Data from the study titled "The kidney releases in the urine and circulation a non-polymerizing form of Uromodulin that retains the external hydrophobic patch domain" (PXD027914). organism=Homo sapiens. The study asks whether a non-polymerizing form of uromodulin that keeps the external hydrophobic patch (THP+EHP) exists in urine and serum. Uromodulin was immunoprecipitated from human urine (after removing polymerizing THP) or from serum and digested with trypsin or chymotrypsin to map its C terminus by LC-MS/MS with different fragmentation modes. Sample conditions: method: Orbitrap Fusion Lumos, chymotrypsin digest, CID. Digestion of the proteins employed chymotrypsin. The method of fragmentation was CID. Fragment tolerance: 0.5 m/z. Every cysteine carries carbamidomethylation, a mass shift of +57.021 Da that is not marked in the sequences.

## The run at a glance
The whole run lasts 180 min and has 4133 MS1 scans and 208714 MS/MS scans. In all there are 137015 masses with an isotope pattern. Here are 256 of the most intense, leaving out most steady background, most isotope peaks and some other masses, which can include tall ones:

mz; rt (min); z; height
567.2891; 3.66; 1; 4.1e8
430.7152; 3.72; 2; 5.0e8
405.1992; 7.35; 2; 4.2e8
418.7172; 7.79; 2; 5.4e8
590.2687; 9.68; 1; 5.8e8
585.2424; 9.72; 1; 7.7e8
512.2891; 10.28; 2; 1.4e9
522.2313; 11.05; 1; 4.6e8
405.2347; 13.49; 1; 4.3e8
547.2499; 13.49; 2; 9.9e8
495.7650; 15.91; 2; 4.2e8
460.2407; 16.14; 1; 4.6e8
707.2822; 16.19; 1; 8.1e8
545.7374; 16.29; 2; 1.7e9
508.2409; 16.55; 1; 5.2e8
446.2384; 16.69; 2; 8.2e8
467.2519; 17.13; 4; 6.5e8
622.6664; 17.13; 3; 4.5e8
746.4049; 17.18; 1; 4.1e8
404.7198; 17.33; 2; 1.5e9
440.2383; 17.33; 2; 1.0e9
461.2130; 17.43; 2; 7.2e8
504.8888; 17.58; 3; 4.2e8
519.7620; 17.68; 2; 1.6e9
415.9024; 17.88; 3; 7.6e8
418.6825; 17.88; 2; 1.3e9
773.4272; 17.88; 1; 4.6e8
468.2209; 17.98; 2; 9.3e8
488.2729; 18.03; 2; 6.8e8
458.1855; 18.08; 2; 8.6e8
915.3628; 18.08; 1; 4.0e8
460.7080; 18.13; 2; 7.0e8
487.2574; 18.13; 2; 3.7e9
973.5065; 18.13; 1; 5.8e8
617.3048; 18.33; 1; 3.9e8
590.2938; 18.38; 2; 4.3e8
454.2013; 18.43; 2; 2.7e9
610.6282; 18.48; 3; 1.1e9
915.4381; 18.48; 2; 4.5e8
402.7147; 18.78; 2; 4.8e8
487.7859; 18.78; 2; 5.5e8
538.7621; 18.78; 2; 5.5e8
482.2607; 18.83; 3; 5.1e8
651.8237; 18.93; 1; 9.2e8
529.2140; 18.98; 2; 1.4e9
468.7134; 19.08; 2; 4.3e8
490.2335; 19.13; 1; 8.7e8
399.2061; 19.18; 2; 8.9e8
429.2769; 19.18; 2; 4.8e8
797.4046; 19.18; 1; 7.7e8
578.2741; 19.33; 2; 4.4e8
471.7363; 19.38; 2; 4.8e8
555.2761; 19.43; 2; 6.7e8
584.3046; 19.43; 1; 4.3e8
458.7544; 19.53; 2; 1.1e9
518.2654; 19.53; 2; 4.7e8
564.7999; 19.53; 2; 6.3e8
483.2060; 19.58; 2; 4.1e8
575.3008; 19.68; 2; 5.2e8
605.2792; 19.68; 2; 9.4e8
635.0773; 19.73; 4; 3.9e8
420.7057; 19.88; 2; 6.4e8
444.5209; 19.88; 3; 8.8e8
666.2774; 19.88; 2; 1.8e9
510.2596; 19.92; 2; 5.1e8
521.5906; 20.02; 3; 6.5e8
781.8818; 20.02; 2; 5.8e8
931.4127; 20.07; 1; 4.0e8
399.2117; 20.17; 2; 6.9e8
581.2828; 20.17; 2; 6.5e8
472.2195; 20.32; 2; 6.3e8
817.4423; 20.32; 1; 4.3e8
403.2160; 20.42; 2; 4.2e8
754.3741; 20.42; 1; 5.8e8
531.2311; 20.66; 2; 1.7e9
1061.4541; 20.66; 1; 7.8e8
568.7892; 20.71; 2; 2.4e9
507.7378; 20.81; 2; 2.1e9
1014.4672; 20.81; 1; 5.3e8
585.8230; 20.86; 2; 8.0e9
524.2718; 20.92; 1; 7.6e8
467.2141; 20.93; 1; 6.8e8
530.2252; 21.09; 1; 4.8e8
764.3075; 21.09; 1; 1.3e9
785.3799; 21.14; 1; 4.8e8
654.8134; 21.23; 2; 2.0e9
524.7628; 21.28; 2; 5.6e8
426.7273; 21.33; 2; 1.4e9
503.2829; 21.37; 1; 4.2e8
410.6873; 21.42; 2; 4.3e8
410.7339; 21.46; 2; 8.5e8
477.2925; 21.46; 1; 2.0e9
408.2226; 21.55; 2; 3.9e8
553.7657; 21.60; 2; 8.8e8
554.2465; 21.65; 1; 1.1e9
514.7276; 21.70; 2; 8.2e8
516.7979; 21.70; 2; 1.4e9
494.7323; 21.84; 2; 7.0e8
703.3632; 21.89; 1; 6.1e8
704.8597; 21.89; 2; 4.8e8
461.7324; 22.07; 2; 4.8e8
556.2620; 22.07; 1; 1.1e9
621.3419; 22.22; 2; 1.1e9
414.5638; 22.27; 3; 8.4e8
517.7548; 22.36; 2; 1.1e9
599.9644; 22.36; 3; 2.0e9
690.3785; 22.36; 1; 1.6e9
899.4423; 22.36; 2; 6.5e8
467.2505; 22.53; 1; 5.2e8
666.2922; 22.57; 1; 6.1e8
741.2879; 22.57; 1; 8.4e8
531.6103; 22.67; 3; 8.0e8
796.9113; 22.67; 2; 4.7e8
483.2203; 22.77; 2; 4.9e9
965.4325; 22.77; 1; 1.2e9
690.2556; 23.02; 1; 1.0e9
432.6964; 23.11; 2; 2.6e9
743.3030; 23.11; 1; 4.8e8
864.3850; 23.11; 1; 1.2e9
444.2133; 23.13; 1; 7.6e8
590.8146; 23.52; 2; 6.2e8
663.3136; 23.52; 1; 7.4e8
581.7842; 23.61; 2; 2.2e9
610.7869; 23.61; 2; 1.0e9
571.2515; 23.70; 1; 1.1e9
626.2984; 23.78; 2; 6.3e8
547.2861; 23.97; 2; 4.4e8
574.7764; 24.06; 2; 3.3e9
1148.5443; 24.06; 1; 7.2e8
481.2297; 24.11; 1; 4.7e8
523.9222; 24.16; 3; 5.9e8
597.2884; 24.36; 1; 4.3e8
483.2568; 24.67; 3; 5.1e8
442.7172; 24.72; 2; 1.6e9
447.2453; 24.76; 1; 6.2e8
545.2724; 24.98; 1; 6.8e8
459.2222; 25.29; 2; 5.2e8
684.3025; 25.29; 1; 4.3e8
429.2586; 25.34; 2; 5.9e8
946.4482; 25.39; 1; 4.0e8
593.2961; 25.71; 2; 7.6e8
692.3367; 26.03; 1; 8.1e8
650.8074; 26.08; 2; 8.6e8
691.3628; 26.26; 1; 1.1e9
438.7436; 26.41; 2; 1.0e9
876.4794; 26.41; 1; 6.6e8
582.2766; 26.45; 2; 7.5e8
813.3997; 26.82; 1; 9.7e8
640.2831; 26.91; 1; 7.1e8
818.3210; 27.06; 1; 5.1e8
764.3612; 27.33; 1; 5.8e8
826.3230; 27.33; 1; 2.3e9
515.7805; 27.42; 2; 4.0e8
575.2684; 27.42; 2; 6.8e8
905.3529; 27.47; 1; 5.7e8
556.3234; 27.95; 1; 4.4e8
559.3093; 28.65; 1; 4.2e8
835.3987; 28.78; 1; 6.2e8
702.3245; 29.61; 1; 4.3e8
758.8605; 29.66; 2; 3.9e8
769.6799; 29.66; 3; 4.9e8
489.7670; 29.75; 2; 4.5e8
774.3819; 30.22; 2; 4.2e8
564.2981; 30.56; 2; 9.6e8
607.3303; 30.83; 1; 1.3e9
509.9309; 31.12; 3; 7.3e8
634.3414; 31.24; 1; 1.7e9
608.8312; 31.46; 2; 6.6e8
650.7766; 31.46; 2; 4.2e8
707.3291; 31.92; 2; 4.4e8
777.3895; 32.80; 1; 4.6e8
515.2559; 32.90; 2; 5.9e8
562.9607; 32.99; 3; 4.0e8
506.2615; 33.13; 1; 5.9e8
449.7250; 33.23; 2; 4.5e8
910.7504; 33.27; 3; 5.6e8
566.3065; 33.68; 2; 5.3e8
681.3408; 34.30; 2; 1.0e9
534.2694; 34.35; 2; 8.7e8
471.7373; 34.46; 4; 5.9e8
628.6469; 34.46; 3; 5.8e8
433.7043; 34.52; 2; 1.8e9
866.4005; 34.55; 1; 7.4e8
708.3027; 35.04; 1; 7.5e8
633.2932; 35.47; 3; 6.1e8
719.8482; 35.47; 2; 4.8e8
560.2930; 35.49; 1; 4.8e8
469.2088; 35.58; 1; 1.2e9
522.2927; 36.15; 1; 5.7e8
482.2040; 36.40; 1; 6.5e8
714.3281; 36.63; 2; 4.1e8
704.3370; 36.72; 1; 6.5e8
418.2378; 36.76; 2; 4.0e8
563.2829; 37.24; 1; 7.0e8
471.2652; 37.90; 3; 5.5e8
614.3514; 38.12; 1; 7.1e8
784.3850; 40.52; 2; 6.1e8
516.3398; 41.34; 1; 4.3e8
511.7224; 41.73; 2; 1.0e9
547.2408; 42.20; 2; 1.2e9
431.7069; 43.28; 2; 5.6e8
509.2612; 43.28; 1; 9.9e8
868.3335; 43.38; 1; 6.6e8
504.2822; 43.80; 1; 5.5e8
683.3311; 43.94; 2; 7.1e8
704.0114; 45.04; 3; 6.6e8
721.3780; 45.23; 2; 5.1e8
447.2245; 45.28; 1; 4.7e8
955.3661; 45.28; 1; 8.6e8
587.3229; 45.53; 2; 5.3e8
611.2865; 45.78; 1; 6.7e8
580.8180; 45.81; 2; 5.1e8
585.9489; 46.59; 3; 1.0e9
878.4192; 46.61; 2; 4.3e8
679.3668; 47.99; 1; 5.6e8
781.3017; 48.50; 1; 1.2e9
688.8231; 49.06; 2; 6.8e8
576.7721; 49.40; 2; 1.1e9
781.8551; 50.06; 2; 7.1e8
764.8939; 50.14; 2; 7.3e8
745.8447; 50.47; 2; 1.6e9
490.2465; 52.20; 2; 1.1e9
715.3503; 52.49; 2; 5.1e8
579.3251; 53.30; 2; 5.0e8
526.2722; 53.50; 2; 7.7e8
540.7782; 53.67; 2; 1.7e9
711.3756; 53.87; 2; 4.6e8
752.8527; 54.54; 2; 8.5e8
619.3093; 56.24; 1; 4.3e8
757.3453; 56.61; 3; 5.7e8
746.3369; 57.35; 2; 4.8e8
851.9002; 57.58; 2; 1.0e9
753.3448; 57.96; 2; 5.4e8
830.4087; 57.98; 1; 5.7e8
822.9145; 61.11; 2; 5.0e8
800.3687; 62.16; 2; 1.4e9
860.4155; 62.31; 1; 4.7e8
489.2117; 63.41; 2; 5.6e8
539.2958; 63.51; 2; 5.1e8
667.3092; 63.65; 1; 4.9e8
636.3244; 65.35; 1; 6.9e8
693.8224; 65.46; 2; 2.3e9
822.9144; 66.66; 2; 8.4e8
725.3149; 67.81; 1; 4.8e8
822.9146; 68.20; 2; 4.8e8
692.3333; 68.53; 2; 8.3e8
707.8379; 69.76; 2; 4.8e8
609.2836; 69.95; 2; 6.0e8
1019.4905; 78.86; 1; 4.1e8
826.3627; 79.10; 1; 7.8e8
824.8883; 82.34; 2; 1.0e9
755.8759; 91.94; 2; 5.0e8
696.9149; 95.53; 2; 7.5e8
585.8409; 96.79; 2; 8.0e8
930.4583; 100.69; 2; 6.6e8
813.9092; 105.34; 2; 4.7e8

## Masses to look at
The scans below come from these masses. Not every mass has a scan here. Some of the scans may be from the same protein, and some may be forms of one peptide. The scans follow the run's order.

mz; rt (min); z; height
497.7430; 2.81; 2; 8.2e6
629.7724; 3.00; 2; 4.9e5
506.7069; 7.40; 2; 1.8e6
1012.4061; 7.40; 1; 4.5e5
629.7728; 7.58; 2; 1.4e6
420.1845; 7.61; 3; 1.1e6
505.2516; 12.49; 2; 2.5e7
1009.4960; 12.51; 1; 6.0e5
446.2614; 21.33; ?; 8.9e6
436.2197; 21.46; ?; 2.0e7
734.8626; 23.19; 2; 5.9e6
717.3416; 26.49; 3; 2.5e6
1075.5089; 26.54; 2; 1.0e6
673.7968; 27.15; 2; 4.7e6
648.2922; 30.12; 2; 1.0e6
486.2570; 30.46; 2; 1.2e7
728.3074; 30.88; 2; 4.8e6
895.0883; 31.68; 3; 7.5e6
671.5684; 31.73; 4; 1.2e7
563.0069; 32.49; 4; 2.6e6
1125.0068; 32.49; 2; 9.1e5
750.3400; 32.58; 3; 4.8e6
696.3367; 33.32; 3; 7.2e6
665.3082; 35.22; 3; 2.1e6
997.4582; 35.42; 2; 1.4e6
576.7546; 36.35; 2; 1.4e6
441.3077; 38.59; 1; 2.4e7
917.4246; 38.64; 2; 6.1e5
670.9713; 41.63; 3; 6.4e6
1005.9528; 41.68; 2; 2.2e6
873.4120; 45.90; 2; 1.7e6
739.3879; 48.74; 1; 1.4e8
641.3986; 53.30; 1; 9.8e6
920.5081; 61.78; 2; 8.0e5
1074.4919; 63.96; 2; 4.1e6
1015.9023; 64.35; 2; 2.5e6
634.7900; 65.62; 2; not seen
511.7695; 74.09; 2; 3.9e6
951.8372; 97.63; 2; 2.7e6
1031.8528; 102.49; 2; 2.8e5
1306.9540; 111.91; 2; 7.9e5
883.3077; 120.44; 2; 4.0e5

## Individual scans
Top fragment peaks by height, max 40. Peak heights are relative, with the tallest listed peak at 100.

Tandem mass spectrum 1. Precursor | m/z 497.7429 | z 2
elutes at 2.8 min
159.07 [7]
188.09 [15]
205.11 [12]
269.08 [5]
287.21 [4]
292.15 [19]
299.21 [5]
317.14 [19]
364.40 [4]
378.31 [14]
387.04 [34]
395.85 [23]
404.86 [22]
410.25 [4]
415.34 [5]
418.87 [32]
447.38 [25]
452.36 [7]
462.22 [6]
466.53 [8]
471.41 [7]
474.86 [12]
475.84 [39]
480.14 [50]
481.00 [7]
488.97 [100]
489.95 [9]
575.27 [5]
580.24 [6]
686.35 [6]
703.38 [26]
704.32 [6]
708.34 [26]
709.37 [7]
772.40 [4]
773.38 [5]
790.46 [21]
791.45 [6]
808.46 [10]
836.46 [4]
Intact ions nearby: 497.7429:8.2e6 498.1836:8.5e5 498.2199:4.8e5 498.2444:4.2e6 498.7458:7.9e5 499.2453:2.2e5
Peptide candidates:
1) TGKKCQSW 99%
Source protein: Plasminogen (PLG, P00747)
Fragment annotation:
205.11: y_1
292.15: y_2
580.24: y_4
708.34: y_5
836.46: y_6
418.87: y_6++
447.38: y_7++
287.21: b_3
415.34: b_4
575.27: b_5
703.38: b_6
790.46: b_7
395.85: b_7++
188.09: y_1-NH3
269.08: b_3-H2O
686.35: b_6-NH3
772.40: b_7-H2O
773.38: b_7-NH3
488.97: p-H2O++
704.32: b_6 M+1
709.37: y_5 M+1
791.45: b_7 M+1

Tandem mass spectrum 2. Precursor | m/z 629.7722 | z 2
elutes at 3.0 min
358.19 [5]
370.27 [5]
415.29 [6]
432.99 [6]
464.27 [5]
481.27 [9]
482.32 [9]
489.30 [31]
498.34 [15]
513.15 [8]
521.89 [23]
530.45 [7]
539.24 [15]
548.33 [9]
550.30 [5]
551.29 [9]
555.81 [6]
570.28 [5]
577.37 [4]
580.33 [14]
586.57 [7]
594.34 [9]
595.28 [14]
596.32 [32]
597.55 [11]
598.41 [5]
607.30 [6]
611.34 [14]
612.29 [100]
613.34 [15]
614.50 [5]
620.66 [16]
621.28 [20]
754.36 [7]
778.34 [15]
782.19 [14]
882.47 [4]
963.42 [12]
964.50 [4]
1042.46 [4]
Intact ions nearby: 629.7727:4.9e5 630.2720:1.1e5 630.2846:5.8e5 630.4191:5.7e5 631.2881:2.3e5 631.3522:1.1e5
Peptide candidates:
1) SECKTGN(deam)GKNY 90%
Source protein: Plasminogen (PLG, P00747)
Fragment annotation:
481.27: y_4
596.32: y_5
754.36: y_7
882.47: y_8
1042.46: y_9
521.89: y_9++
778.34: b_7
963.42: b_9
539.24: b_10++
464.27: y_4-NH3
577.37: y_10-H2O++
620.66: p-H2O++
964.50: b_9 M+1

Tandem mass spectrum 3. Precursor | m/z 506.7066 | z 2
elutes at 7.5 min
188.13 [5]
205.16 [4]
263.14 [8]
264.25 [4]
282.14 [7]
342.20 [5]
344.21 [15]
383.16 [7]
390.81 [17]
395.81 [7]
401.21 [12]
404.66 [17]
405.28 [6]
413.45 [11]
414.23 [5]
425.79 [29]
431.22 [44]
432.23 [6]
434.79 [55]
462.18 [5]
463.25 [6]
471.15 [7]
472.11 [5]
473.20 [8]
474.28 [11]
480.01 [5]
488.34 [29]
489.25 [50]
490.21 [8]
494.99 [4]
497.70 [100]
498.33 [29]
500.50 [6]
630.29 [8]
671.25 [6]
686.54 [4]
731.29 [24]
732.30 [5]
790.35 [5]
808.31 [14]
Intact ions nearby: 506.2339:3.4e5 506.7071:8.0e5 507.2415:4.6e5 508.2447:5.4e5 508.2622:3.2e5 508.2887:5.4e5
Peptide candidates:
1) SGHTCQHW 99%
Source protein: Plasminogen (PLG, P00747)
Fragment annotation:
205.16: y_1
342.20: y_2
630.29: y_4
731.29: y_5
434.79: y_6++
463.25: y_7++
282.14: b_3
383.16: b_4
671.25: b_6
808.31: b_7
404.66: b_7++
425.79: y_6-H2O++
263.14: b_5-H2O++
790.35: b_7-H2O
497.70: p-H2O++
732.30: y_5 M+1

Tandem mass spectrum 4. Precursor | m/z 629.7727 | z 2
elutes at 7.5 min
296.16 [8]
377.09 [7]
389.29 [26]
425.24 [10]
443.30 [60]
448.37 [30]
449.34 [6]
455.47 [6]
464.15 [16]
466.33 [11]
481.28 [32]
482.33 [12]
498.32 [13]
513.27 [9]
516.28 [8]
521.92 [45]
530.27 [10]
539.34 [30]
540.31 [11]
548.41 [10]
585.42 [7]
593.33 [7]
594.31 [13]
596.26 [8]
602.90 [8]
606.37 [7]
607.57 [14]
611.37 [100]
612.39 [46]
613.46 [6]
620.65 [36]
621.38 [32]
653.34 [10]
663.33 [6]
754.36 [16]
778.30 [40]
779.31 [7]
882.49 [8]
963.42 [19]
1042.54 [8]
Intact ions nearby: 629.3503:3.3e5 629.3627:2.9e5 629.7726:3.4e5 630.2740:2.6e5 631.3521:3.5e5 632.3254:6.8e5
Same precursor as scan 2, but 5 min later. The peaks in common include scan 2's b_9, b_10++, y_4, y_5, y_7, y_8, y_9 and y_9++.
Peptide candidates:
1) SECKTGN(deam)GKNY 99%
Source protein: Plasminogen (PLG, P00747)
Fragment annotation:
296.16: y_2
481.28: y_4
596.26: y_5
653.34: y_6
754.36: y_7
882.49: y_8
1042.54: y_9
521.92: y_9++
377.09: b_3
606.37: b_5
663.33: b_6
778.30: b_7
963.42: b_9
539.34: b_10++
464.15: y_4-NH3
620.65: p-H2O++
482.33: y_4 M+1
779.31: b_7 M+1

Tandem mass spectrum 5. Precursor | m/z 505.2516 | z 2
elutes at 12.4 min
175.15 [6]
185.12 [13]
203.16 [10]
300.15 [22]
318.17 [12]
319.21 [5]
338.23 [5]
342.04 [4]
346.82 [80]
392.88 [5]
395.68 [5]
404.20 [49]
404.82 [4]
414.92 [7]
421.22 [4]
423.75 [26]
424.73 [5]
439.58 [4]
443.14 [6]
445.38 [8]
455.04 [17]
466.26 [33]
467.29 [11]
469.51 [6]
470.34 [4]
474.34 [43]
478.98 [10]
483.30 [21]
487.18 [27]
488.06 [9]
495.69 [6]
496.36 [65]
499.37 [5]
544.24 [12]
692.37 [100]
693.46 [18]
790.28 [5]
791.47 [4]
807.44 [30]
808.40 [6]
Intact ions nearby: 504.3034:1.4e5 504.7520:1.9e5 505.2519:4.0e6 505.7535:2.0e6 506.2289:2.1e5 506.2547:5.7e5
Peptide candidates:
1) TTDPEKRY 99%
Source protein: Plasminogen (PLG, P00747)
Fragment annotation:
338.23: y_2
466.26: y_3
692.37: y_5
346.82: y_5++
807.44: y_6
404.20: y_6++
455.04: y_7++
203.16: b_2
318.17: b_3
544.24: b_5
185.12: b_2-H2O
300.15: b_3-H2O
175.15: a_2
496.36: p-H2O++
467.29: y_3 M+1
693.46: y_5 M+1
808.40: y_6 M+1

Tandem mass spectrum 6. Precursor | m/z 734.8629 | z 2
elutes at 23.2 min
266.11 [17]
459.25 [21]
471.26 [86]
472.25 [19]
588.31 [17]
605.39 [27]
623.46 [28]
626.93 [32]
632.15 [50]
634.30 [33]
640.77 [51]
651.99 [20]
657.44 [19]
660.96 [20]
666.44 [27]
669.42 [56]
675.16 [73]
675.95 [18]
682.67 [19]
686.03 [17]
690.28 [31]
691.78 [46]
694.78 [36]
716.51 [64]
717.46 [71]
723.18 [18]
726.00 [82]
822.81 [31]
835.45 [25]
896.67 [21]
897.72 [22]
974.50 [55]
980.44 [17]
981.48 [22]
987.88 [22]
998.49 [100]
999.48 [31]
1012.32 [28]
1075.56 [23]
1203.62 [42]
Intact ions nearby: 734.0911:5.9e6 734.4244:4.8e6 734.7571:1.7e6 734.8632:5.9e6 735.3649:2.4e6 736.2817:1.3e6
Peptide candidates:
1) HQKTPENYPNAGL 99%
Source protein: Plasminogen (PLG, P00747)
Fragment annotation:
471.26: y_5
634.30: y_6
974.50: y_9
1075.56: y_10
1203.62: y_11
666.44: y_12++
266.11: b_2
835.45: b_7
998.49: b_8
605.39: b_10++
669.42: b_12++
657.44: y_12-H2O++
980.44: b_8-H2O
981.48: b_8-NH3
726.00: p-H2O++
472.25: y_5 M+1
999.48: b_8 M+1

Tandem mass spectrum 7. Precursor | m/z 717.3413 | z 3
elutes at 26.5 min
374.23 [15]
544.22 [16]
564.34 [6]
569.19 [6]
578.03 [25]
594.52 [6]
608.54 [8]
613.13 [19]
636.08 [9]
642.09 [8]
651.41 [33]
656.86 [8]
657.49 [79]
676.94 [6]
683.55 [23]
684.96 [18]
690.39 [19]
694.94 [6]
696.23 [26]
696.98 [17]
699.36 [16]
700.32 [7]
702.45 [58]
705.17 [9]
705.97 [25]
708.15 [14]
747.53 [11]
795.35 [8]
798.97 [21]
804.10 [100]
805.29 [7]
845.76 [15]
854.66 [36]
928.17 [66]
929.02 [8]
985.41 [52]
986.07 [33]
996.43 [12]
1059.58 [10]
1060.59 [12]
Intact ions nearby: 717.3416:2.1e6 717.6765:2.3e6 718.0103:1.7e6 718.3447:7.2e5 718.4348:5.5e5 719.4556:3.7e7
Peptide candidates:
1) RHQKTPENYPNAGLTM(ox)NY 99%
Source protein: Plasminogen (PLG, P00747)
Fragment annotation:
544.22: y_4
657.49: y_5
996.43: y_9
651.41: b_5
578.03: b_9++
683.55: b_11++
747.53: b_13++
804.10: b_14++
854.66: b_15++
928.17: b_16++
985.41: b_17++
696.23: y_6-H2O

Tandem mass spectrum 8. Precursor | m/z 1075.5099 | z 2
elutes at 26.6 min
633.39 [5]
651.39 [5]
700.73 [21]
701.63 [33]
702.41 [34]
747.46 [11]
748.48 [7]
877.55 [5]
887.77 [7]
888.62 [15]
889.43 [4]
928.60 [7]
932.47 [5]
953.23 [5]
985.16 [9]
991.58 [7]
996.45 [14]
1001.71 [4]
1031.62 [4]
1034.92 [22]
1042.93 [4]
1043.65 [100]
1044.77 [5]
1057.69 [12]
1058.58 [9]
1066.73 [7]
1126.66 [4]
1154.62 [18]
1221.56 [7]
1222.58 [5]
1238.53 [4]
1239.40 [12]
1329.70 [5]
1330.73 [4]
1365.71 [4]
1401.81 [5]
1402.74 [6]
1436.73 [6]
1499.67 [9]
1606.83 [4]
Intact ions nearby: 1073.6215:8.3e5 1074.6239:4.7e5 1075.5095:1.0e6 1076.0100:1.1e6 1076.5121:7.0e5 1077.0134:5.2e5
Same neutral mass as scan 7, at another charge and at about the same time. Recurring here: scan 7's b_5, b_13++, b_17++ and y_9.
Peptide candidates:
1) RHQKTPENYPNAGLTM(ox)NY 99%
Source protein: Plasminogen (PLG, P00747)
Fragment annotation:
996.45: y_9
1402.74: y_12
1499.67: y_13
651.39: b_5
748.48: b_6
877.55: b_7
991.58: b_8
1154.62: b_9
1365.71: b_11
1436.73: b_12
747.46: b_13++
1606.83: b_14
985.16: b_17++
633.39: b_5-H2O
1126.66: a_9
1066.73: p-H2O++

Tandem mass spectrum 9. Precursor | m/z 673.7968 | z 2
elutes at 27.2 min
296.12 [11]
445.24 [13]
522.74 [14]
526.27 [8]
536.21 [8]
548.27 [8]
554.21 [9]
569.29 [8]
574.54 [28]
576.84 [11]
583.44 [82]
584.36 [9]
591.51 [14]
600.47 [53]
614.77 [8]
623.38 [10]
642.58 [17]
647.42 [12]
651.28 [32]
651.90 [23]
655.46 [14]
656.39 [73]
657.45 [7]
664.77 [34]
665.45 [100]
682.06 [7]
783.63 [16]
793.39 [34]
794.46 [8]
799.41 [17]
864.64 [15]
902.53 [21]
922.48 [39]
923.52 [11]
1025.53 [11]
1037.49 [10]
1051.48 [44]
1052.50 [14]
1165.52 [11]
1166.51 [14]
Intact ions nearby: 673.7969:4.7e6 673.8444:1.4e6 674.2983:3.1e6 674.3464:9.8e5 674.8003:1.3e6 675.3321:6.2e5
Peptide candidates:
1) ATHPSEGLEENY 99%
Source protein: Plasminogen (PLG, P00747)
Fragment annotation:
296.12: y_2
554.21: y_4
1037.49: y_9
623.38: b_6
793.39: b_8
922.48: b_9
1051.48: b_10
526.27: b_10++
1165.52: b_11
583.44: b_11++
536.21: y_4-H2O
664.77: p-H2O++
794.46: b_8 M+1
923.52: b_9 M+1
1052.50: b_10 M+1

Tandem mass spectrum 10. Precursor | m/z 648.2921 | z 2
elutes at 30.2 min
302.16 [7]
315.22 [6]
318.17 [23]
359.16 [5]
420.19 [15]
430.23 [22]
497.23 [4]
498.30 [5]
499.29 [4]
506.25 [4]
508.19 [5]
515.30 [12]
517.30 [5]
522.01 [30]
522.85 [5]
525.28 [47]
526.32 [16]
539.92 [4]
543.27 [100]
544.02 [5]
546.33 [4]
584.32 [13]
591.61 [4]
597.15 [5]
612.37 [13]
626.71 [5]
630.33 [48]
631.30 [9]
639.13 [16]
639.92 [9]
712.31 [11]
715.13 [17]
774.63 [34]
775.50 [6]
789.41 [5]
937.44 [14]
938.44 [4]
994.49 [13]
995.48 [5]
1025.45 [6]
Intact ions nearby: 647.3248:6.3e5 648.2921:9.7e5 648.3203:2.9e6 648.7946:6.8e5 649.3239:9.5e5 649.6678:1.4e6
Peptide candidates:
1) RNPDNDPQGPW 90%
Source protein: Plasminogen (PLG, P00747)
Fragment annotation:
302.16: y_2
359.16: y_3
584.32: y_5
1025.45: y_9
597.15: b_5
712.31: b_6
937.44: b_8
994.49: b_9
639.13: p-H2O++
938.44: b_8 M+1
995.48: b_9 M+1

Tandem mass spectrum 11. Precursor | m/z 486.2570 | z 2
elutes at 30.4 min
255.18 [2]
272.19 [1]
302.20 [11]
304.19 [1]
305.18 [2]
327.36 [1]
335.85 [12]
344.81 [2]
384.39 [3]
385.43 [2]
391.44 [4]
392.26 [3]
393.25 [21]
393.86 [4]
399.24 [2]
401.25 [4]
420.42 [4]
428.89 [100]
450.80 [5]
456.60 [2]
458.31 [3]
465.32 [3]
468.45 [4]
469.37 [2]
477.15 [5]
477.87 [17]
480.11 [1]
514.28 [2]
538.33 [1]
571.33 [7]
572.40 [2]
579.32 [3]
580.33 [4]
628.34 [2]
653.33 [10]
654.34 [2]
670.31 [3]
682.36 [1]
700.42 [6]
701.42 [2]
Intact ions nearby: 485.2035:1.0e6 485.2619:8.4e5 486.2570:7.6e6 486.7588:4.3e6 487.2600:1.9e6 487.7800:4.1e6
Peptide candidates:
1) DRELRPW 99%
Source protein: Plasminogen (PLG, P00747)
Fragment annotation:
302.20: y_2
458.31: y_3
571.33: y_4
700.42: y_5
428.89: y_6++
401.25: b_3
514.28: b_4
670.31: b_5
335.85: b_5++
255.18: b_2-NH3
653.33: b_5-NH3
572.40: y_4 M+1
654.34: b_5-NH3 M+1
701.42: y_5 M+1

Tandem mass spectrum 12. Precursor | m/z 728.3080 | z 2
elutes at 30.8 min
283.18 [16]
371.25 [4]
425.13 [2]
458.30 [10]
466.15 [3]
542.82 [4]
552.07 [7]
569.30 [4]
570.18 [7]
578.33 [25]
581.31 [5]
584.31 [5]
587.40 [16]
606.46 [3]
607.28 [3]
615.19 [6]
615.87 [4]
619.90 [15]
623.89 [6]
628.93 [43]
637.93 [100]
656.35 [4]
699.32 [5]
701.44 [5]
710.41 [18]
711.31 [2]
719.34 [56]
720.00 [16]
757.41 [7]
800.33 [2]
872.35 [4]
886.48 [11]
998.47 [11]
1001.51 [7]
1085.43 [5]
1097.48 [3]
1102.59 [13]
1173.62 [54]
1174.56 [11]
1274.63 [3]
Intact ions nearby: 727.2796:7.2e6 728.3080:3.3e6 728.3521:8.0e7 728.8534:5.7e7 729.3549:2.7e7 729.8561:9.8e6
Compared with scan 10, this peptide measures about 160.03 Da heavier. Shared peaks include that scan's y_5. Moved by the same mass: scan 10's b_5 to 757.41 (b_6 here), b_6 to 872.35 (b_7 here), b_8 to 1097.48 (b_9 here).
Peptide candidates:
1) CRNPDNDPQGPW 90%
Source protein: Plasminogen (PLG, P00747)
Fragment annotation:
584.31: y_5
699.32: y_6
757.41: b_6
872.35: b_7
1097.48: b_9
615.19: a_5
719.34: p-H2O++

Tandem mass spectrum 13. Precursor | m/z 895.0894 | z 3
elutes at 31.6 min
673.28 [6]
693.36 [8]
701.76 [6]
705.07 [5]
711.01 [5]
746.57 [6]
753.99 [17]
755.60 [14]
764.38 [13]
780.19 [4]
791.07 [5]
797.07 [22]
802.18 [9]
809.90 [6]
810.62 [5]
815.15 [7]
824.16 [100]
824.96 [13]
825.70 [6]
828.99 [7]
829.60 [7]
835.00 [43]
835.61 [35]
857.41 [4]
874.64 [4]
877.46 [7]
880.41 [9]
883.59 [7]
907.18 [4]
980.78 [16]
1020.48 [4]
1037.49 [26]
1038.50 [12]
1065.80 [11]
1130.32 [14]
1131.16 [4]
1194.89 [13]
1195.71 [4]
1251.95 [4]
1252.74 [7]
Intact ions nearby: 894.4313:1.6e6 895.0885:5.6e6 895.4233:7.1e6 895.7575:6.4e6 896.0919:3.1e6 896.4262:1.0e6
Peptide candidates:
1) SSTSPHRPRFSPATHPSEGLEENY 90%
Source protein: Plasminogen (PLG, P00747)
Fragment annotation:
1037.49: y_9
755.60: b_14++
824.16: b_15++
980.78: b_18++
1065.80: b_20++
1130.32: b_21++
753.99: b_21+++
1194.89: b_22++
797.07: b_22+++
835.00: b_23+++
1020.48: y_9-NH3
1038.50: y_9 M+1

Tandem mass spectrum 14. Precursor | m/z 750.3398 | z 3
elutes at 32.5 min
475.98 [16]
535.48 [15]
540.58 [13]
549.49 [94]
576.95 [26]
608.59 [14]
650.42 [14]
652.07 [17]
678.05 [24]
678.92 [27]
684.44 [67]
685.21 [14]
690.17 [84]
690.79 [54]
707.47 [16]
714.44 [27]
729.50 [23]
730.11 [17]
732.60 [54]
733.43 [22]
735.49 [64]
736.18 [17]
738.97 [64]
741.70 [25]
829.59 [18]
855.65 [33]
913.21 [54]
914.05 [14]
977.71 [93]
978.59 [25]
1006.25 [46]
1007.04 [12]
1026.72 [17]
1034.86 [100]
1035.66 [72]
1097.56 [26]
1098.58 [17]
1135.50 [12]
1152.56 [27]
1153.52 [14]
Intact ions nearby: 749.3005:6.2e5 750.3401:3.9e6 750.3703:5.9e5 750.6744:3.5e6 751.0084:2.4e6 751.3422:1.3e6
Peptide candidates:
1) THNRTPENFPCKNLDENY 99%
Source protein: Plasminogen (PLG, P00747)
Fragment annotation:
1152.56: y_9
576.95: y_9++
650.42: y_10++
1006.25: y_16++
475.98: b_8++
1097.56: b_9
549.49: b_9++
678.05: b_11++
741.70: b_12++
855.65: b_14++
913.21: b_15++
977.71: b_16++
1034.86: b_17++
690.17: b_17+++
1135.50: y_9-NH3
707.47: y_11++ or b_6
1098.58: b_9 M+1
1153.52: y_9 M+1

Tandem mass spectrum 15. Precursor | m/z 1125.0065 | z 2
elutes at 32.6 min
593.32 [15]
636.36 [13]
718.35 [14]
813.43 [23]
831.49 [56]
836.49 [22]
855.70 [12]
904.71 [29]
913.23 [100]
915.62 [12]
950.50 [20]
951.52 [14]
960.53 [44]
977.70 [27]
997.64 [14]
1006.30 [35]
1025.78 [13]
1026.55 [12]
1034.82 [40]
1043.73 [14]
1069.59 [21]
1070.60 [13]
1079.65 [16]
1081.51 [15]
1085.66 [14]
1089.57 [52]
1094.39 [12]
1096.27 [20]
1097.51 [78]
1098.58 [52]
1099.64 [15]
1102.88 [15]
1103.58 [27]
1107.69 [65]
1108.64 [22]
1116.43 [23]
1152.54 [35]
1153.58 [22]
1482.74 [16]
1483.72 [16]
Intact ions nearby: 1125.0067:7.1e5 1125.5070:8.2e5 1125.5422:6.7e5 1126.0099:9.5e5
Same neutral mass as scan 14, at another charge and at about the same time. Recurring here: scan 14's b_9, b_14++, b_15++, b_16++, b_17++, y_9 and y_16++.
Peptide candidates:
1) THNRTPENFPCKNLDENY 99%
Source protein: Plasminogen (PLG, P00747)
Fragment annotation:
1152.54: y_9
1006.30: y_16++
836.49: b_7
950.50: b_8
1097.51: b_9
1482.74: b_12
855.70: b_14++
913.23: b_15++
977.70: b_16++
1034.82: b_17++
636.36: y_5-NH3
593.32: b_5-NH3
1069.59: a_9
951.52: b_8 M+1
1098.58: b_9 M+1
1153.58: y_9 M+1
1483.72: b_12 M+1

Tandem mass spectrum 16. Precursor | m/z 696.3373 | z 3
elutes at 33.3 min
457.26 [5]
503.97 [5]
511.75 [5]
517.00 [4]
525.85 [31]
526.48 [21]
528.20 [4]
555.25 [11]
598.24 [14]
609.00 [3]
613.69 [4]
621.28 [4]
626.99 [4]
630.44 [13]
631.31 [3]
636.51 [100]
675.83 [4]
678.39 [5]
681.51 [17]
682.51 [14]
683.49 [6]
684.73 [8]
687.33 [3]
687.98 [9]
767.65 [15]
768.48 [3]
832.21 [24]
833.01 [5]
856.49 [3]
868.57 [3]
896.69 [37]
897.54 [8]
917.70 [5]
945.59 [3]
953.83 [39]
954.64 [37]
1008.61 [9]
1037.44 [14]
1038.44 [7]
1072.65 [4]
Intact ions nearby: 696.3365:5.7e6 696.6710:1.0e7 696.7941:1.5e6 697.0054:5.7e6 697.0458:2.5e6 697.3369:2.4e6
Against scan 13, the neutral mass is about 596.26 Da lighter. The peaks in common include that scan's y_9. Shifted by that mass, divided by the ion's charge: that scan's b_14++ to 457.26 (b_8++ here), b_15++ to 525.85 (b_9++ here), b_20++ to 767.65 (b_14++ here), b_21++ to 832.21 (b_15++ here), b_21+++ to 555.25 (b_15+++ here).
Peptide candidates:
1) RPRFSPATHPSEGLEENY 90%
Source protein: Plasminogen (PLG, P00747)
Fragment annotation:
1037.44: y_9
917.70: y_16++
457.26: b_8++
525.85: b_9++
767.65: b_14++
832.21: b_15++
555.25: b_15+++
896.69: b_16++
598.24: b_16+++
953.83: b_17++
1038.44: y_9 M+1

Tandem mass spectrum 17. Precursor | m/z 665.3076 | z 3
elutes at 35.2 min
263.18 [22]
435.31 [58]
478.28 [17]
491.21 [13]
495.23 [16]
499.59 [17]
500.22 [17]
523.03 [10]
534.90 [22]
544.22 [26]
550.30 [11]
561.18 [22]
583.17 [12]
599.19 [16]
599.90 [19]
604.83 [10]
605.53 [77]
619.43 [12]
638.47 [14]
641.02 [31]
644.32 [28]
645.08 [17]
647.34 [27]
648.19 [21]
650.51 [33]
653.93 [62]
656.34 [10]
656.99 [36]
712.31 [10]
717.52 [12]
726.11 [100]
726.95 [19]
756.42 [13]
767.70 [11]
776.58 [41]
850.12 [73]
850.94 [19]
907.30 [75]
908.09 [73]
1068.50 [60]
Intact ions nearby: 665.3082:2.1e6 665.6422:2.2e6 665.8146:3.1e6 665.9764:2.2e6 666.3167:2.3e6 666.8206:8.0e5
Compared with scan 7, this peptide measures about 156.10 Da lighter. Shared peaks include scan 7's y_4. Shifted by that mass, divided by the ion's charge: that scan's b_5 to 495.23 (b_4 here), b_9++ to 499.59 (b_8++ here), b_11++ to 605.53 (b_10++ here), b_14++ to 726.11 (b_13++ here), b_15++ to 776.58 (b_14++ here).
Peptide candidates:
1) HQKTPENYPNAGLTM(ox)NY 98%
Source protein: Plasminogen (PLG, P00747)
Fragment annotation:
544.22: y_4
495.23: b_4
499.59: b_8++
605.53: b_10++
641.02: b_11++
726.11: b_13++
776.58: b_14++
850.12: b_15++
907.30: b_16++
478.28: b_4-NH3

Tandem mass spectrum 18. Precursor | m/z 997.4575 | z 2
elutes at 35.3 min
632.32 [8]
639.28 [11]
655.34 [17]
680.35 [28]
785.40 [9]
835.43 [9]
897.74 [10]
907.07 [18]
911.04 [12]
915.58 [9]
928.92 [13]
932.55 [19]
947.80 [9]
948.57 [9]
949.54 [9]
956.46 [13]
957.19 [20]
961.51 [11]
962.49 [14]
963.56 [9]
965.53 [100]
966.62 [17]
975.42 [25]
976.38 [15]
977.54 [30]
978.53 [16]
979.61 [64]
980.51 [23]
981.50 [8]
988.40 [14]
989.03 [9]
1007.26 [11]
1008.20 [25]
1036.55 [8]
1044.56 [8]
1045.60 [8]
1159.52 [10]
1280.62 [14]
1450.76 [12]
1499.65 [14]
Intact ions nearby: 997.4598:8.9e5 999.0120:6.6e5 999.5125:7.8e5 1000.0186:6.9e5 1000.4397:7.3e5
Compared with scan 8, this peptide measures about 156.10 Da lighter. Shared peaks include scan 8's y_13. Moved by the same mass, divided by the ion's charge: that scan's b_8 to 835.43 (b_7 here), b_12 to 1280.62 (b_11 here), b_14 to 1450.76 (b_13 here), b_17++ to 907.07 (b_16++ here).
Peptide candidates:
1) HQKTPENYPNAGLTM(ox)NY 90%
Source protein: Plasminogen (PLG, P00747)
Fragment annotation:
785.40: y_7
1159.52: y_10
1499.65: y_13
928.92: y_16++
835.43: b_7
1280.62: b_11
1450.76: b_13
907.07: b_16++
639.28: y_5-H2O
988.40: p-H2O++

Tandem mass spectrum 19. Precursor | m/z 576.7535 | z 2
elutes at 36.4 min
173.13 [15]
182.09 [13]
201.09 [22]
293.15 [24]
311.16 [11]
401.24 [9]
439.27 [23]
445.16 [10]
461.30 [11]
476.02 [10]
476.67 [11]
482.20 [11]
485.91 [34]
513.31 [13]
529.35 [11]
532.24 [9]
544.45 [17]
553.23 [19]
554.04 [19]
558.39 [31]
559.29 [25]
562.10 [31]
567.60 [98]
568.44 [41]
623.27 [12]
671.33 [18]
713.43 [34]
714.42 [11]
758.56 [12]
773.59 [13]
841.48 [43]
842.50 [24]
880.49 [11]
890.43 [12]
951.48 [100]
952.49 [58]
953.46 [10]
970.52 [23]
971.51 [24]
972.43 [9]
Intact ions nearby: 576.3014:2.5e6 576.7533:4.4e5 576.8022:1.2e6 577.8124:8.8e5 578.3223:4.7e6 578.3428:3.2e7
Peptide candidates:
1) (pyro)-QCLKGTGENY 55%
2) (pyro)-QCLKGTGNEY 5%
Two adjacent residues could be the other way round.
Source protein: Plasminogen (PLG, P00747), if the peptide is right
Fragment annotation for the first candidate:
182.09: y_1
482.20: y_4
513.31: b_4
671.33: b_6
971.51: b_9
623.27: y_6-NH3
553.23: b_5-NH3
567.60: p-H2O++
972.43: b_9 M+1

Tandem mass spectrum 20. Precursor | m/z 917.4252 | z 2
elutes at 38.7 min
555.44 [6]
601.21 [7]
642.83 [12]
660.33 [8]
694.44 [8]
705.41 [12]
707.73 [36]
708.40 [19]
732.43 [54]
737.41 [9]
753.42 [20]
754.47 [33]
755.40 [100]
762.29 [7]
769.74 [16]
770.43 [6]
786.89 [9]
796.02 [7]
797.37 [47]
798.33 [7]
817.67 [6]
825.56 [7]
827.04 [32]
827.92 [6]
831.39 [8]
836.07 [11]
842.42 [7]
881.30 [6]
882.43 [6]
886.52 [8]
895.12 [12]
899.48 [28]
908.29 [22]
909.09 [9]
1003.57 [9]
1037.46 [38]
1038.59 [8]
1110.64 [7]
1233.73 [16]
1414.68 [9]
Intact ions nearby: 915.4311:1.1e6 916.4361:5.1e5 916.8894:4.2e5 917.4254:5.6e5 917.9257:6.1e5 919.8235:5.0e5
Relative to scan 16, the neutral mass is about 253.15 Da lighter. Shared peaks include scan 16's y_9. Shifted by that mass, divided by the ion's charge: scan 16's b_15++ to 705.41 (b_13++ here), b_17++ to 827.04 (b_15++ here).
Peptide candidates:
1) RFSPATHPSEGLEENY 90%
Source protein: Plasminogen (PLG, P00747)
Fragment annotation:
1037.46: y_9
660.33: b_6
797.37: b_7
1110.64: b_10
705.41: b_13++
827.04: b_15++
908.29: p-H2O++
798.33: b_7 M+1
1038.59: y_9 M+1

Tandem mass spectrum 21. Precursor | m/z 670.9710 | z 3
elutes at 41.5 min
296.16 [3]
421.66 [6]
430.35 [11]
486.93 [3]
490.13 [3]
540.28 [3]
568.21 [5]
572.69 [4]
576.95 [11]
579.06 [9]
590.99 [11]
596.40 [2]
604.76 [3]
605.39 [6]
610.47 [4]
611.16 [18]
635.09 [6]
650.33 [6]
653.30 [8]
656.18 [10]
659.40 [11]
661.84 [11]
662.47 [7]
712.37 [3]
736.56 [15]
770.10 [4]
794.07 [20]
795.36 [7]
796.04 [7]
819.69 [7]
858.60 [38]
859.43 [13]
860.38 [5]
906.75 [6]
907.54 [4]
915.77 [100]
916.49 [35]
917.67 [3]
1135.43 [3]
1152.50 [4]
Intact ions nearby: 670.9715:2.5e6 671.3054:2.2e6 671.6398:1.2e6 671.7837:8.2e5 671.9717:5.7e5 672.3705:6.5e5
Against scan 14, this peptide measures about 238.11 Da lighter. Recurring here: scan 14's y_9, y_9++ and y_10++. Shifted by that mass, divided by the ion's charge: scan 14's b_9++ to 430.35 (b_7++ here), b_14++ to 736.56 (b_12++ here), b_15++ to 794.07 (b_13++ here), b_16++ to 858.60 (b_14++ here), b_17++ to 915.77 (b_15++ here).
Peptide candidates:
1) NRTPENFPCKNLDENY 90%
Source protein: Plasminogen (PLG, P00747)
Fragment annotation:
296.16: y_2
540.28: y_4
653.30: y_5
1152.50: y_9
576.95: y_9++
650.33: y_10++
712.37: b_6
430.35: b_7++
736.56: b_12++
794.07: b_13++
858.60: b_14++
915.77: b_15++
1135.43: y_9-NH3

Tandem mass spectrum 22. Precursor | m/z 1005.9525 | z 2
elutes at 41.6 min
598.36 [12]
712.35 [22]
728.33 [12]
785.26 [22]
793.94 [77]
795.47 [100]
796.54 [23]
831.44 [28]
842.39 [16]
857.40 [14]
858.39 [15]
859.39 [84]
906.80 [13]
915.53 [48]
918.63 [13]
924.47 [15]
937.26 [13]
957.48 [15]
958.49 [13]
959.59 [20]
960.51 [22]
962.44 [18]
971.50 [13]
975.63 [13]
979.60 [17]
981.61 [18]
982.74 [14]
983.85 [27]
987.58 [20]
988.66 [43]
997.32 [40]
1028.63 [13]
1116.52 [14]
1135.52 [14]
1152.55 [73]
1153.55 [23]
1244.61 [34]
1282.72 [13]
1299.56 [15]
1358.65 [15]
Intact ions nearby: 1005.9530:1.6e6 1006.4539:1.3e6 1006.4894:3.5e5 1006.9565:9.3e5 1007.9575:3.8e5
The same neutral mass as scan 21, at another charge and at about the same time. Recurring here: scan 21's b_6, b_13++, b_14++, b_15++ and y_9.
Peptide candidates:
1) NRTPENFPCKNLDENY 99%
Source protein: Plasminogen (PLG, P00747)
Fragment annotation:
1152.55: y_9
1299.56: y_10
598.36: b_5
712.35: b_6
859.39: b_7
1116.52: b_9
1244.61: b_10
1358.65: b_11
793.94: b_13++
858.39: b_14++
915.53: b_15++
1135.52: y_9-NH3
842.39: b_7-NH3
831.44: a_7
997.32: p-H2O++
1153.55: y_9 M+1

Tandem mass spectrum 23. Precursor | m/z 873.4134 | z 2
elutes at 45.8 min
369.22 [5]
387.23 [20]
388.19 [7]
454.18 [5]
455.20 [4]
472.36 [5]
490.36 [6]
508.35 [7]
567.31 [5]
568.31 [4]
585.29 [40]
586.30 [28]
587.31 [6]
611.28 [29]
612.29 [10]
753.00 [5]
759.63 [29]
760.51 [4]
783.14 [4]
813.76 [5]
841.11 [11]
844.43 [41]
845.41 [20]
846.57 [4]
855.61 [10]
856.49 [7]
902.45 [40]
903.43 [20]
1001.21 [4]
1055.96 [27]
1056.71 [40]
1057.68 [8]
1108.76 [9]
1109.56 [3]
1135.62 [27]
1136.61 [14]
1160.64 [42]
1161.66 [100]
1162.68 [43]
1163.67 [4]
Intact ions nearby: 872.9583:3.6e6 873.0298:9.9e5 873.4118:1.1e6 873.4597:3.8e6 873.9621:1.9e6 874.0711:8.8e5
Peptide candidates:
1) DIPRCTTPPPSSGPTY 50%
Source protein: Plasminogen (PLG, P00747), if the peptide is right
Fragment annotation:
611.28: y_6
902.45: y_9
759.63: y_14++
844.43: b_7
1135.62: b_10
454.18: a_4
612.29: y_6 M+1
845.41: b_7 M+1
903.43: y_9 M+1
1136.61: b_10 M+1

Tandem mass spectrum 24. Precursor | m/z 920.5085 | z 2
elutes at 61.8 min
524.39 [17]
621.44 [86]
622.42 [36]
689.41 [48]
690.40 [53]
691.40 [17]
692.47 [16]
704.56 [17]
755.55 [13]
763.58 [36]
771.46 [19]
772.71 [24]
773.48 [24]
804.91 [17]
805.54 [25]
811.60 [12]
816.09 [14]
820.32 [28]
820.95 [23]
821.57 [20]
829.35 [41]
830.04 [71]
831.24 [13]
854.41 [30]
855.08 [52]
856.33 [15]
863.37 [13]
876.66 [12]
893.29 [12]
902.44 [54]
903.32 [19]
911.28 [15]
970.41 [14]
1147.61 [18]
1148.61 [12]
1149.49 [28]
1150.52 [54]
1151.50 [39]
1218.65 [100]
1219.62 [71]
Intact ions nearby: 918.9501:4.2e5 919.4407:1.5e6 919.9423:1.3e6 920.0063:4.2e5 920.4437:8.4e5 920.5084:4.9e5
Peptide candidates:
1) KKCSGTEASVVAPPPVVL isolated at M+1 90%
Source protein: Plasminogen (PLG, P00747)
Fragment annotation:
524.39: y_5
621.44: y_6
856.33: y_17++
1147.61: b_11
1218.65: b_12
755.55: b_15++
911.28: p-H2O++
622.42: y_6 M+1
1148.61: b_11 M+1
1219.62: b_12 M+1

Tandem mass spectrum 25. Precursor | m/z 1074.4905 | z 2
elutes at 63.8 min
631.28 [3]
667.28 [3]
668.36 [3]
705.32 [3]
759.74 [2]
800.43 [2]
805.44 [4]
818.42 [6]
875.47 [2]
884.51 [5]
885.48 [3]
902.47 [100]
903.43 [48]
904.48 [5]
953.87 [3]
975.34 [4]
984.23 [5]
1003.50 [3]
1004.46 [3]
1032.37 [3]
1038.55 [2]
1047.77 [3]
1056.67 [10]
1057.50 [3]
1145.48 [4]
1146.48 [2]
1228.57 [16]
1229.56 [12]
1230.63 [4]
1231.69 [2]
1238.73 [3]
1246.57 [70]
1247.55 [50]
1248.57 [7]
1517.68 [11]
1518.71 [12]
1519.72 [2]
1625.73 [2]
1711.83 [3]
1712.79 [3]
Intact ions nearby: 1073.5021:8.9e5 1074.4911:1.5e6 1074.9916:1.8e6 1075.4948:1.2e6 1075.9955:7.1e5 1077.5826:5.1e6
Peptide candidates:
1) ELCDIPRCTTPPPSSGPTY 90%
Source protein: Plasminogen (PLG, P00747)
Fragment annotation:
805.44: y_8
902.47: y_9
1003.50: y_10
1517.68: y_14
631.28: b_5
1145.48: b_9
1246.57: b_10
1711.83: b_15
1228.57: b_10-H2O
903.43: y_9 M+1
1146.48: b_9 M+1
1247.55: b_10 M+1
1518.71: y_14 M+1
1712.79: b_15 M+1

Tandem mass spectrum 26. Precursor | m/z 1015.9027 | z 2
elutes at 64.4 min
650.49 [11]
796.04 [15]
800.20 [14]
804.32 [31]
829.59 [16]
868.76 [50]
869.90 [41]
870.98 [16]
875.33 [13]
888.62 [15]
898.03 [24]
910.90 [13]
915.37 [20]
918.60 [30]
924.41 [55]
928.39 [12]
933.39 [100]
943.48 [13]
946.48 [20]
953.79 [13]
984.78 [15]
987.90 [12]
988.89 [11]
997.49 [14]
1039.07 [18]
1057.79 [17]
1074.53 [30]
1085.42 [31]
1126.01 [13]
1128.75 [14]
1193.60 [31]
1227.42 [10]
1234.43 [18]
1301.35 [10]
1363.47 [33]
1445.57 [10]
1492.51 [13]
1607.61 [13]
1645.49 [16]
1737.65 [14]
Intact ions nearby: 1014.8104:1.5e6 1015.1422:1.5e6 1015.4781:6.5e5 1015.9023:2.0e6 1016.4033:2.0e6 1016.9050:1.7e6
Peptide candidates:
1) GAGSIEECAAKCEEDEEF 99%
Source protein: Plasminogen (PLG, P00747)
Fragment annotation:
1085.42: y_8
1227.42: y_10
1645.49: y_13
804.32: b_8
875.33: b_9
946.48: b_10
1074.53: b_11
1234.43: b_12
1363.47: b_13
1492.51: b_14
1607.61: b_15
868.76: b_16++
933.39: b_17++
928.39: b_10-H2O

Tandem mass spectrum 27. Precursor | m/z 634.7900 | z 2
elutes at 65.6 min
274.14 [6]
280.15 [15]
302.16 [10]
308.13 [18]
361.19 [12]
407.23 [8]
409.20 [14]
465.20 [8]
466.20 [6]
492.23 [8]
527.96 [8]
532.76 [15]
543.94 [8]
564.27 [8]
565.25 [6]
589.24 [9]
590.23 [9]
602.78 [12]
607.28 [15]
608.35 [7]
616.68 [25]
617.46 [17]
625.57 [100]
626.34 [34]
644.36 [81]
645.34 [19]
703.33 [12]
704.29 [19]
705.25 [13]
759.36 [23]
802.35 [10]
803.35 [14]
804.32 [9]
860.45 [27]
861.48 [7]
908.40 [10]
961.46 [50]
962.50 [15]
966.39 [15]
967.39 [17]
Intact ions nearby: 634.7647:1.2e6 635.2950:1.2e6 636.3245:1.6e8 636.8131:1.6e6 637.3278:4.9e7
Peptide candidates:
1) CFTTDPSVRW 99%
Source protein: Plasminogen (PLG, P00747)
Fragment annotation:
361.19: y_2
644.36: y_5
759.36: y_6
860.45: y_7
961.46: y_8
308.13: b_2
409.20: b_3
908.40: b_8
532.76: b_9++
492.23: b_4-H2O
607.28: b_5-H2O
704.29: b_6-H2O
280.15: a_2
625.57: p-H2O++
608.35: b_5-H2O M+1
645.34: y_5 M+1
861.48: y_7 M+1
962.50: y_8 M+1

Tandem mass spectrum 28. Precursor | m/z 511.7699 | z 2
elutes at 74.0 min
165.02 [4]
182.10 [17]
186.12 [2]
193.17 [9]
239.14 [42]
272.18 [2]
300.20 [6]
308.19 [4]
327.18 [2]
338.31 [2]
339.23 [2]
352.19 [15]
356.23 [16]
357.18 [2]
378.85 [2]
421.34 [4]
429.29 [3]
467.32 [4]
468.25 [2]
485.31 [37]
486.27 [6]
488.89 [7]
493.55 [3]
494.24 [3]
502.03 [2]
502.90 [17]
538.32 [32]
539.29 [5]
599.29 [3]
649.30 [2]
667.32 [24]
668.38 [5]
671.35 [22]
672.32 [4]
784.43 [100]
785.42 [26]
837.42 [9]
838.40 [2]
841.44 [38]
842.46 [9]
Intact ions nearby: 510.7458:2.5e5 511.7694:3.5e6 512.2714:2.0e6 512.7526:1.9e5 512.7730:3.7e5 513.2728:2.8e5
Peptide candidates:
1) GKGLEWIGY 98%
Fragment annotation:
182.10: y_1
239.14: y_2
352.19: y_3
538.32: y_4
667.32: y_5
837.42: y_7
186.12: b_2
356.23: b_4
485.31: b_5
671.35: b_6
784.43: b_7
841.44: b_8
165.02: y_1-NH3
649.30: y_5-H2O
338.31: b_4-H2O
339.23: b_4-NH3
467.32: b_5-H2O
502.90: p-H2O++
357.18: b_4 M+1
486.27: b_5 M+1
539.29: y_4 M+1
668.38: y_5 M+1
672.32: b_6 M+1
785.42: b_7 M+1
838.40: y_7 M+1
842.46: b_8 M+1

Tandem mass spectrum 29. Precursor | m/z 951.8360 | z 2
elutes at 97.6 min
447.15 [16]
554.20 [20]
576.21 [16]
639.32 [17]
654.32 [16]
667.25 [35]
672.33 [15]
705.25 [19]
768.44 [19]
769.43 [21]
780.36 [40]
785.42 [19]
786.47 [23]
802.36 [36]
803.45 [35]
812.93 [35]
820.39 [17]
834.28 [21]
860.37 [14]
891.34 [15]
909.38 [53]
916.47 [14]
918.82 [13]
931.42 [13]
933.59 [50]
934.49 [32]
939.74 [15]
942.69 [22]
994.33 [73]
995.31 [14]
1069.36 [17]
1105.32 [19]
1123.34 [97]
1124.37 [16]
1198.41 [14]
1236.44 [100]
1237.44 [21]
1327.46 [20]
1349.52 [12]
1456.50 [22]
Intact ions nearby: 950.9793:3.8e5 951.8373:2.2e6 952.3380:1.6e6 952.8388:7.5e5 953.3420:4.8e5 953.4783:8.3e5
Peptide candidates:
1) DYCDILECEEECMH 99%
Source protein: Plasminogen (PLG, P00747)
Fragment annotation:
447.15: y_3
576.21: y_4
705.25: y_5
834.28: y_6
994.33: y_7
1123.34: y_8
1236.44: y_9
1349.52: y_10
812.93: y_12++
554.20: b_4
667.25: b_5
780.36: b_6
909.38: b_7
1069.36: b_8
1198.41: b_9
1327.46: b_10
1456.50: b_11
1105.32: y_8-H2O
891.34: b_7-H2O
639.32: a_5
942.69: p-H2O++
995.31: y_7 M+1
1124.37: y_8 M+1
1237.44: y_9 M+1

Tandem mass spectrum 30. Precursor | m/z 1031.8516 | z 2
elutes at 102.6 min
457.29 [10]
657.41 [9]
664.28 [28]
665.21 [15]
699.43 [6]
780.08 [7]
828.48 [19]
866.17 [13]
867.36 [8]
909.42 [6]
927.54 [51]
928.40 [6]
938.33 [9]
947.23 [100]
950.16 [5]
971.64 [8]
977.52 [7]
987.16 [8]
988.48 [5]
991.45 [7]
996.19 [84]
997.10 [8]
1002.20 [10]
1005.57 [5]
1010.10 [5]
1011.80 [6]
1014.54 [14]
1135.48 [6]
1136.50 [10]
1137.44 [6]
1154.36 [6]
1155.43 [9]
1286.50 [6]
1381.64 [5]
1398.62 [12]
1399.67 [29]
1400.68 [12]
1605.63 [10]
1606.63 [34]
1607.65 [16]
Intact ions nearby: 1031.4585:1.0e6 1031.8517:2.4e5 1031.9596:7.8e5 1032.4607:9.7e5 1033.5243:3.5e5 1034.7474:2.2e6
Peptide candidates: unidentified

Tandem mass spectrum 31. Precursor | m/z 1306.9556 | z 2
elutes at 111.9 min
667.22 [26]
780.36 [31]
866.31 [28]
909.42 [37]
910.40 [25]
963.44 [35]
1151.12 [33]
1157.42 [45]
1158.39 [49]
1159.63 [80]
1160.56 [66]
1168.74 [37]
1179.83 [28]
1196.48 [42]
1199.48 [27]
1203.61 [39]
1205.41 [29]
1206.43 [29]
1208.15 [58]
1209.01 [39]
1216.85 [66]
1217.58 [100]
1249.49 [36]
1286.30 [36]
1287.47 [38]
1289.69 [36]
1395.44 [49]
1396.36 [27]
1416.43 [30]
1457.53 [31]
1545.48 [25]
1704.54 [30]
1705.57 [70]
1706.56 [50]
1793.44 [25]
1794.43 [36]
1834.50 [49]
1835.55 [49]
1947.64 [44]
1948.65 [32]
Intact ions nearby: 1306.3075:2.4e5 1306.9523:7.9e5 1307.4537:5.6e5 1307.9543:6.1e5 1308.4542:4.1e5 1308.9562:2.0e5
Compared with scan 29, the neutral mass is about 710.24 Da heavier. The peaks in common include that scan's b_5, b_6 and b_7. Moved by the same mass: that scan's y_3 to 1157.42 (y_9 here), y_4 to 1286.30 (y_10 here), y_7 to 1704.54 (y_13 here).
Peptide candidates:
1) DYCDILECEEECMHCSGENY 90%
Source protein: Plasminogen (PLG, P00747)
Fragment annotation:
866.31: y_7
1157.42: y_9
1286.30: y_10
1704.54: y_13
1249.49: y_19++
667.22: b_5
780.36: b_6
909.42: b_7
1159.63: b_18++
910.40: b_7 M+1

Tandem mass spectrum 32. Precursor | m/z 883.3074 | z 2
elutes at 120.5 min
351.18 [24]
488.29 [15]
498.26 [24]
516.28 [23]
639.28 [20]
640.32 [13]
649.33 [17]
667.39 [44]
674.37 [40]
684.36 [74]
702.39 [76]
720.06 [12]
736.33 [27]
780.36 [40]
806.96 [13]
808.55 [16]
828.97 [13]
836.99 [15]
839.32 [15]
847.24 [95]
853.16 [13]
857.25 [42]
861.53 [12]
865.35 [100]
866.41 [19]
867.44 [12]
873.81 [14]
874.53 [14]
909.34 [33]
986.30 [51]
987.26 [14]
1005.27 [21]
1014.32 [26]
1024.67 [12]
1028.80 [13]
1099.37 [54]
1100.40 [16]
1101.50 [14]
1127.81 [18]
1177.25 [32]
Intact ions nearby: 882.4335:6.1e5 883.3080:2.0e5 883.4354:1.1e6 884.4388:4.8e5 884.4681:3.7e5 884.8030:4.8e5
Relative to scan 29, the neutral mass is about 137.06 Da lighter. The peaks in common include scan 29's b_5, b_6 and b_7. Shifted by that mass: scan 29's y_7 to 857.25 (y_6 here), y_8 to 986.30 (y_7 here), y_9 to 1099.37 (y_8 here).
Peptide candidates:
1) DYCDILECEEECM 90%
Source protein: Plasminogen (PLG, P00747)
Fragment annotation:
857.25: y_6
986.30: y_7
1099.37: y_8
667.39: b_5
780.36: b_6
909.34: b_7
839.32: y_6-H2O
649.33: b_5-H2O
639.28: a_5
874.53: p-H2O++
987.26: y_7 M+1
1100.40: y_8 M+1

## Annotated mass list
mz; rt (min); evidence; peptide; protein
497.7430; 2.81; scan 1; TGKKCQSW; PLG
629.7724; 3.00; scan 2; SECKTGN(deam)GKNY; PLG
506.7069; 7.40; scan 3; SGHTCQHW; PLG
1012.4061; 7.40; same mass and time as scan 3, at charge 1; SGHTCQHW; PLG
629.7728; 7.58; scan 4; SECKTGN(deam)GKNY; PLG
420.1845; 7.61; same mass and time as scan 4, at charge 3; SECKTGN(deam)GKNY; PLG
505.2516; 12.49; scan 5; TTDPEKRY; PLG
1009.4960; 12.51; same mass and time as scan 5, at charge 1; TTDPEKRY; PLG
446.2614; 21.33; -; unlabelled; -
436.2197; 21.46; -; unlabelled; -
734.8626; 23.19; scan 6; HQKTPENYPNAGL; PLG
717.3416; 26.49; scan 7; RHQKTPENYPNAGLTM(ox)NY; PLG
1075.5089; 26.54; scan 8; RHQKTPENYPNAGLTM(ox)NY; PLG
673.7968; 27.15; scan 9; ATHPSEGLEENY; PLG
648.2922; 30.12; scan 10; RNPDNDPQGPW; PLG
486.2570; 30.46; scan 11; DRELRPW; PLG
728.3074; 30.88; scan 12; CRNPDNDPQGPW; PLG
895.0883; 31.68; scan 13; SSTSPHRPRFSPATHPSEGLEENY; PLG
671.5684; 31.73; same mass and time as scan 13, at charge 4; SSTSPHRPRFSPATHPSEGLEENY; PLG
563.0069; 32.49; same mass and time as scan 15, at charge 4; THNRTPENFPCKNLDENY; PLG
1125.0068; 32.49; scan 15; THNRTPENFPCKNLDENY; PLG
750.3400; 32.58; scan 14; THNRTPENFPCKNLDENY; PLG
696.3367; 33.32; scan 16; RPRFSPATHPSEGLEENY; PLG
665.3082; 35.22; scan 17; HQKTPENYPNAGLTM(ox)NY; PLG
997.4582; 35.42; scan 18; HQKTPENYPNAGLTM(ox)NY; PLG
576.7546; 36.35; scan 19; (pyro)-QCLKGTGENY (uncertain); PLG, if the peptide is right
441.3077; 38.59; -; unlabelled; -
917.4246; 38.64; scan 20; RFSPATHPSEGLEENY; PLG
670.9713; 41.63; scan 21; NRTPENFPCKNLDENY; PLG
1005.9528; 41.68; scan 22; NRTPENFPCKNLDENY; PLG
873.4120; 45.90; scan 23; DIPRCTTPPPSSGPTY (uncertain); PLG, if the peptide is right
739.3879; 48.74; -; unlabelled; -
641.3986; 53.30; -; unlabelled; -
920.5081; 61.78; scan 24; KKCSGTEASVVAPPPVVL isolated at M+1; PLG
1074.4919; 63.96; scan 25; ELCDIPRCTTPPPSSGPTY; PLG
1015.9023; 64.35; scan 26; GAGSIEECAAKCEEDEEF; PLG
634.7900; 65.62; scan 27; CFTTDPSVRW; PLG
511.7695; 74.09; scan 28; GKGLEWIGY; -
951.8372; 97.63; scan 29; DYCDILECEEECMH; PLG
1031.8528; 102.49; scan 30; unlabelled; -
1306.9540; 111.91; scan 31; DYCDILECEEECMHCSGENY; PLG
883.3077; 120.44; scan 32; DYCDILECEEECM; PLG

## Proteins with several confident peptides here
- Scans 1, 2, 3, 4, 5, 6, 7, 8, 9, 10, 11, 12, 13, 14, 15, 16, 17, 18, 20, 21, 22, 24, 25, 26, 27, 29, 31 and 32: 23 peptides of Plasminogen (PLG, P00747). These scans cover residues 42-59, 101-111, 128-163, 166-193, 238-244, 255-273, 292-299, 306-323, 394-401, 408-425, 437-446 and 452-469 of its 810 residues. Scans 19 and 23 may belong here too.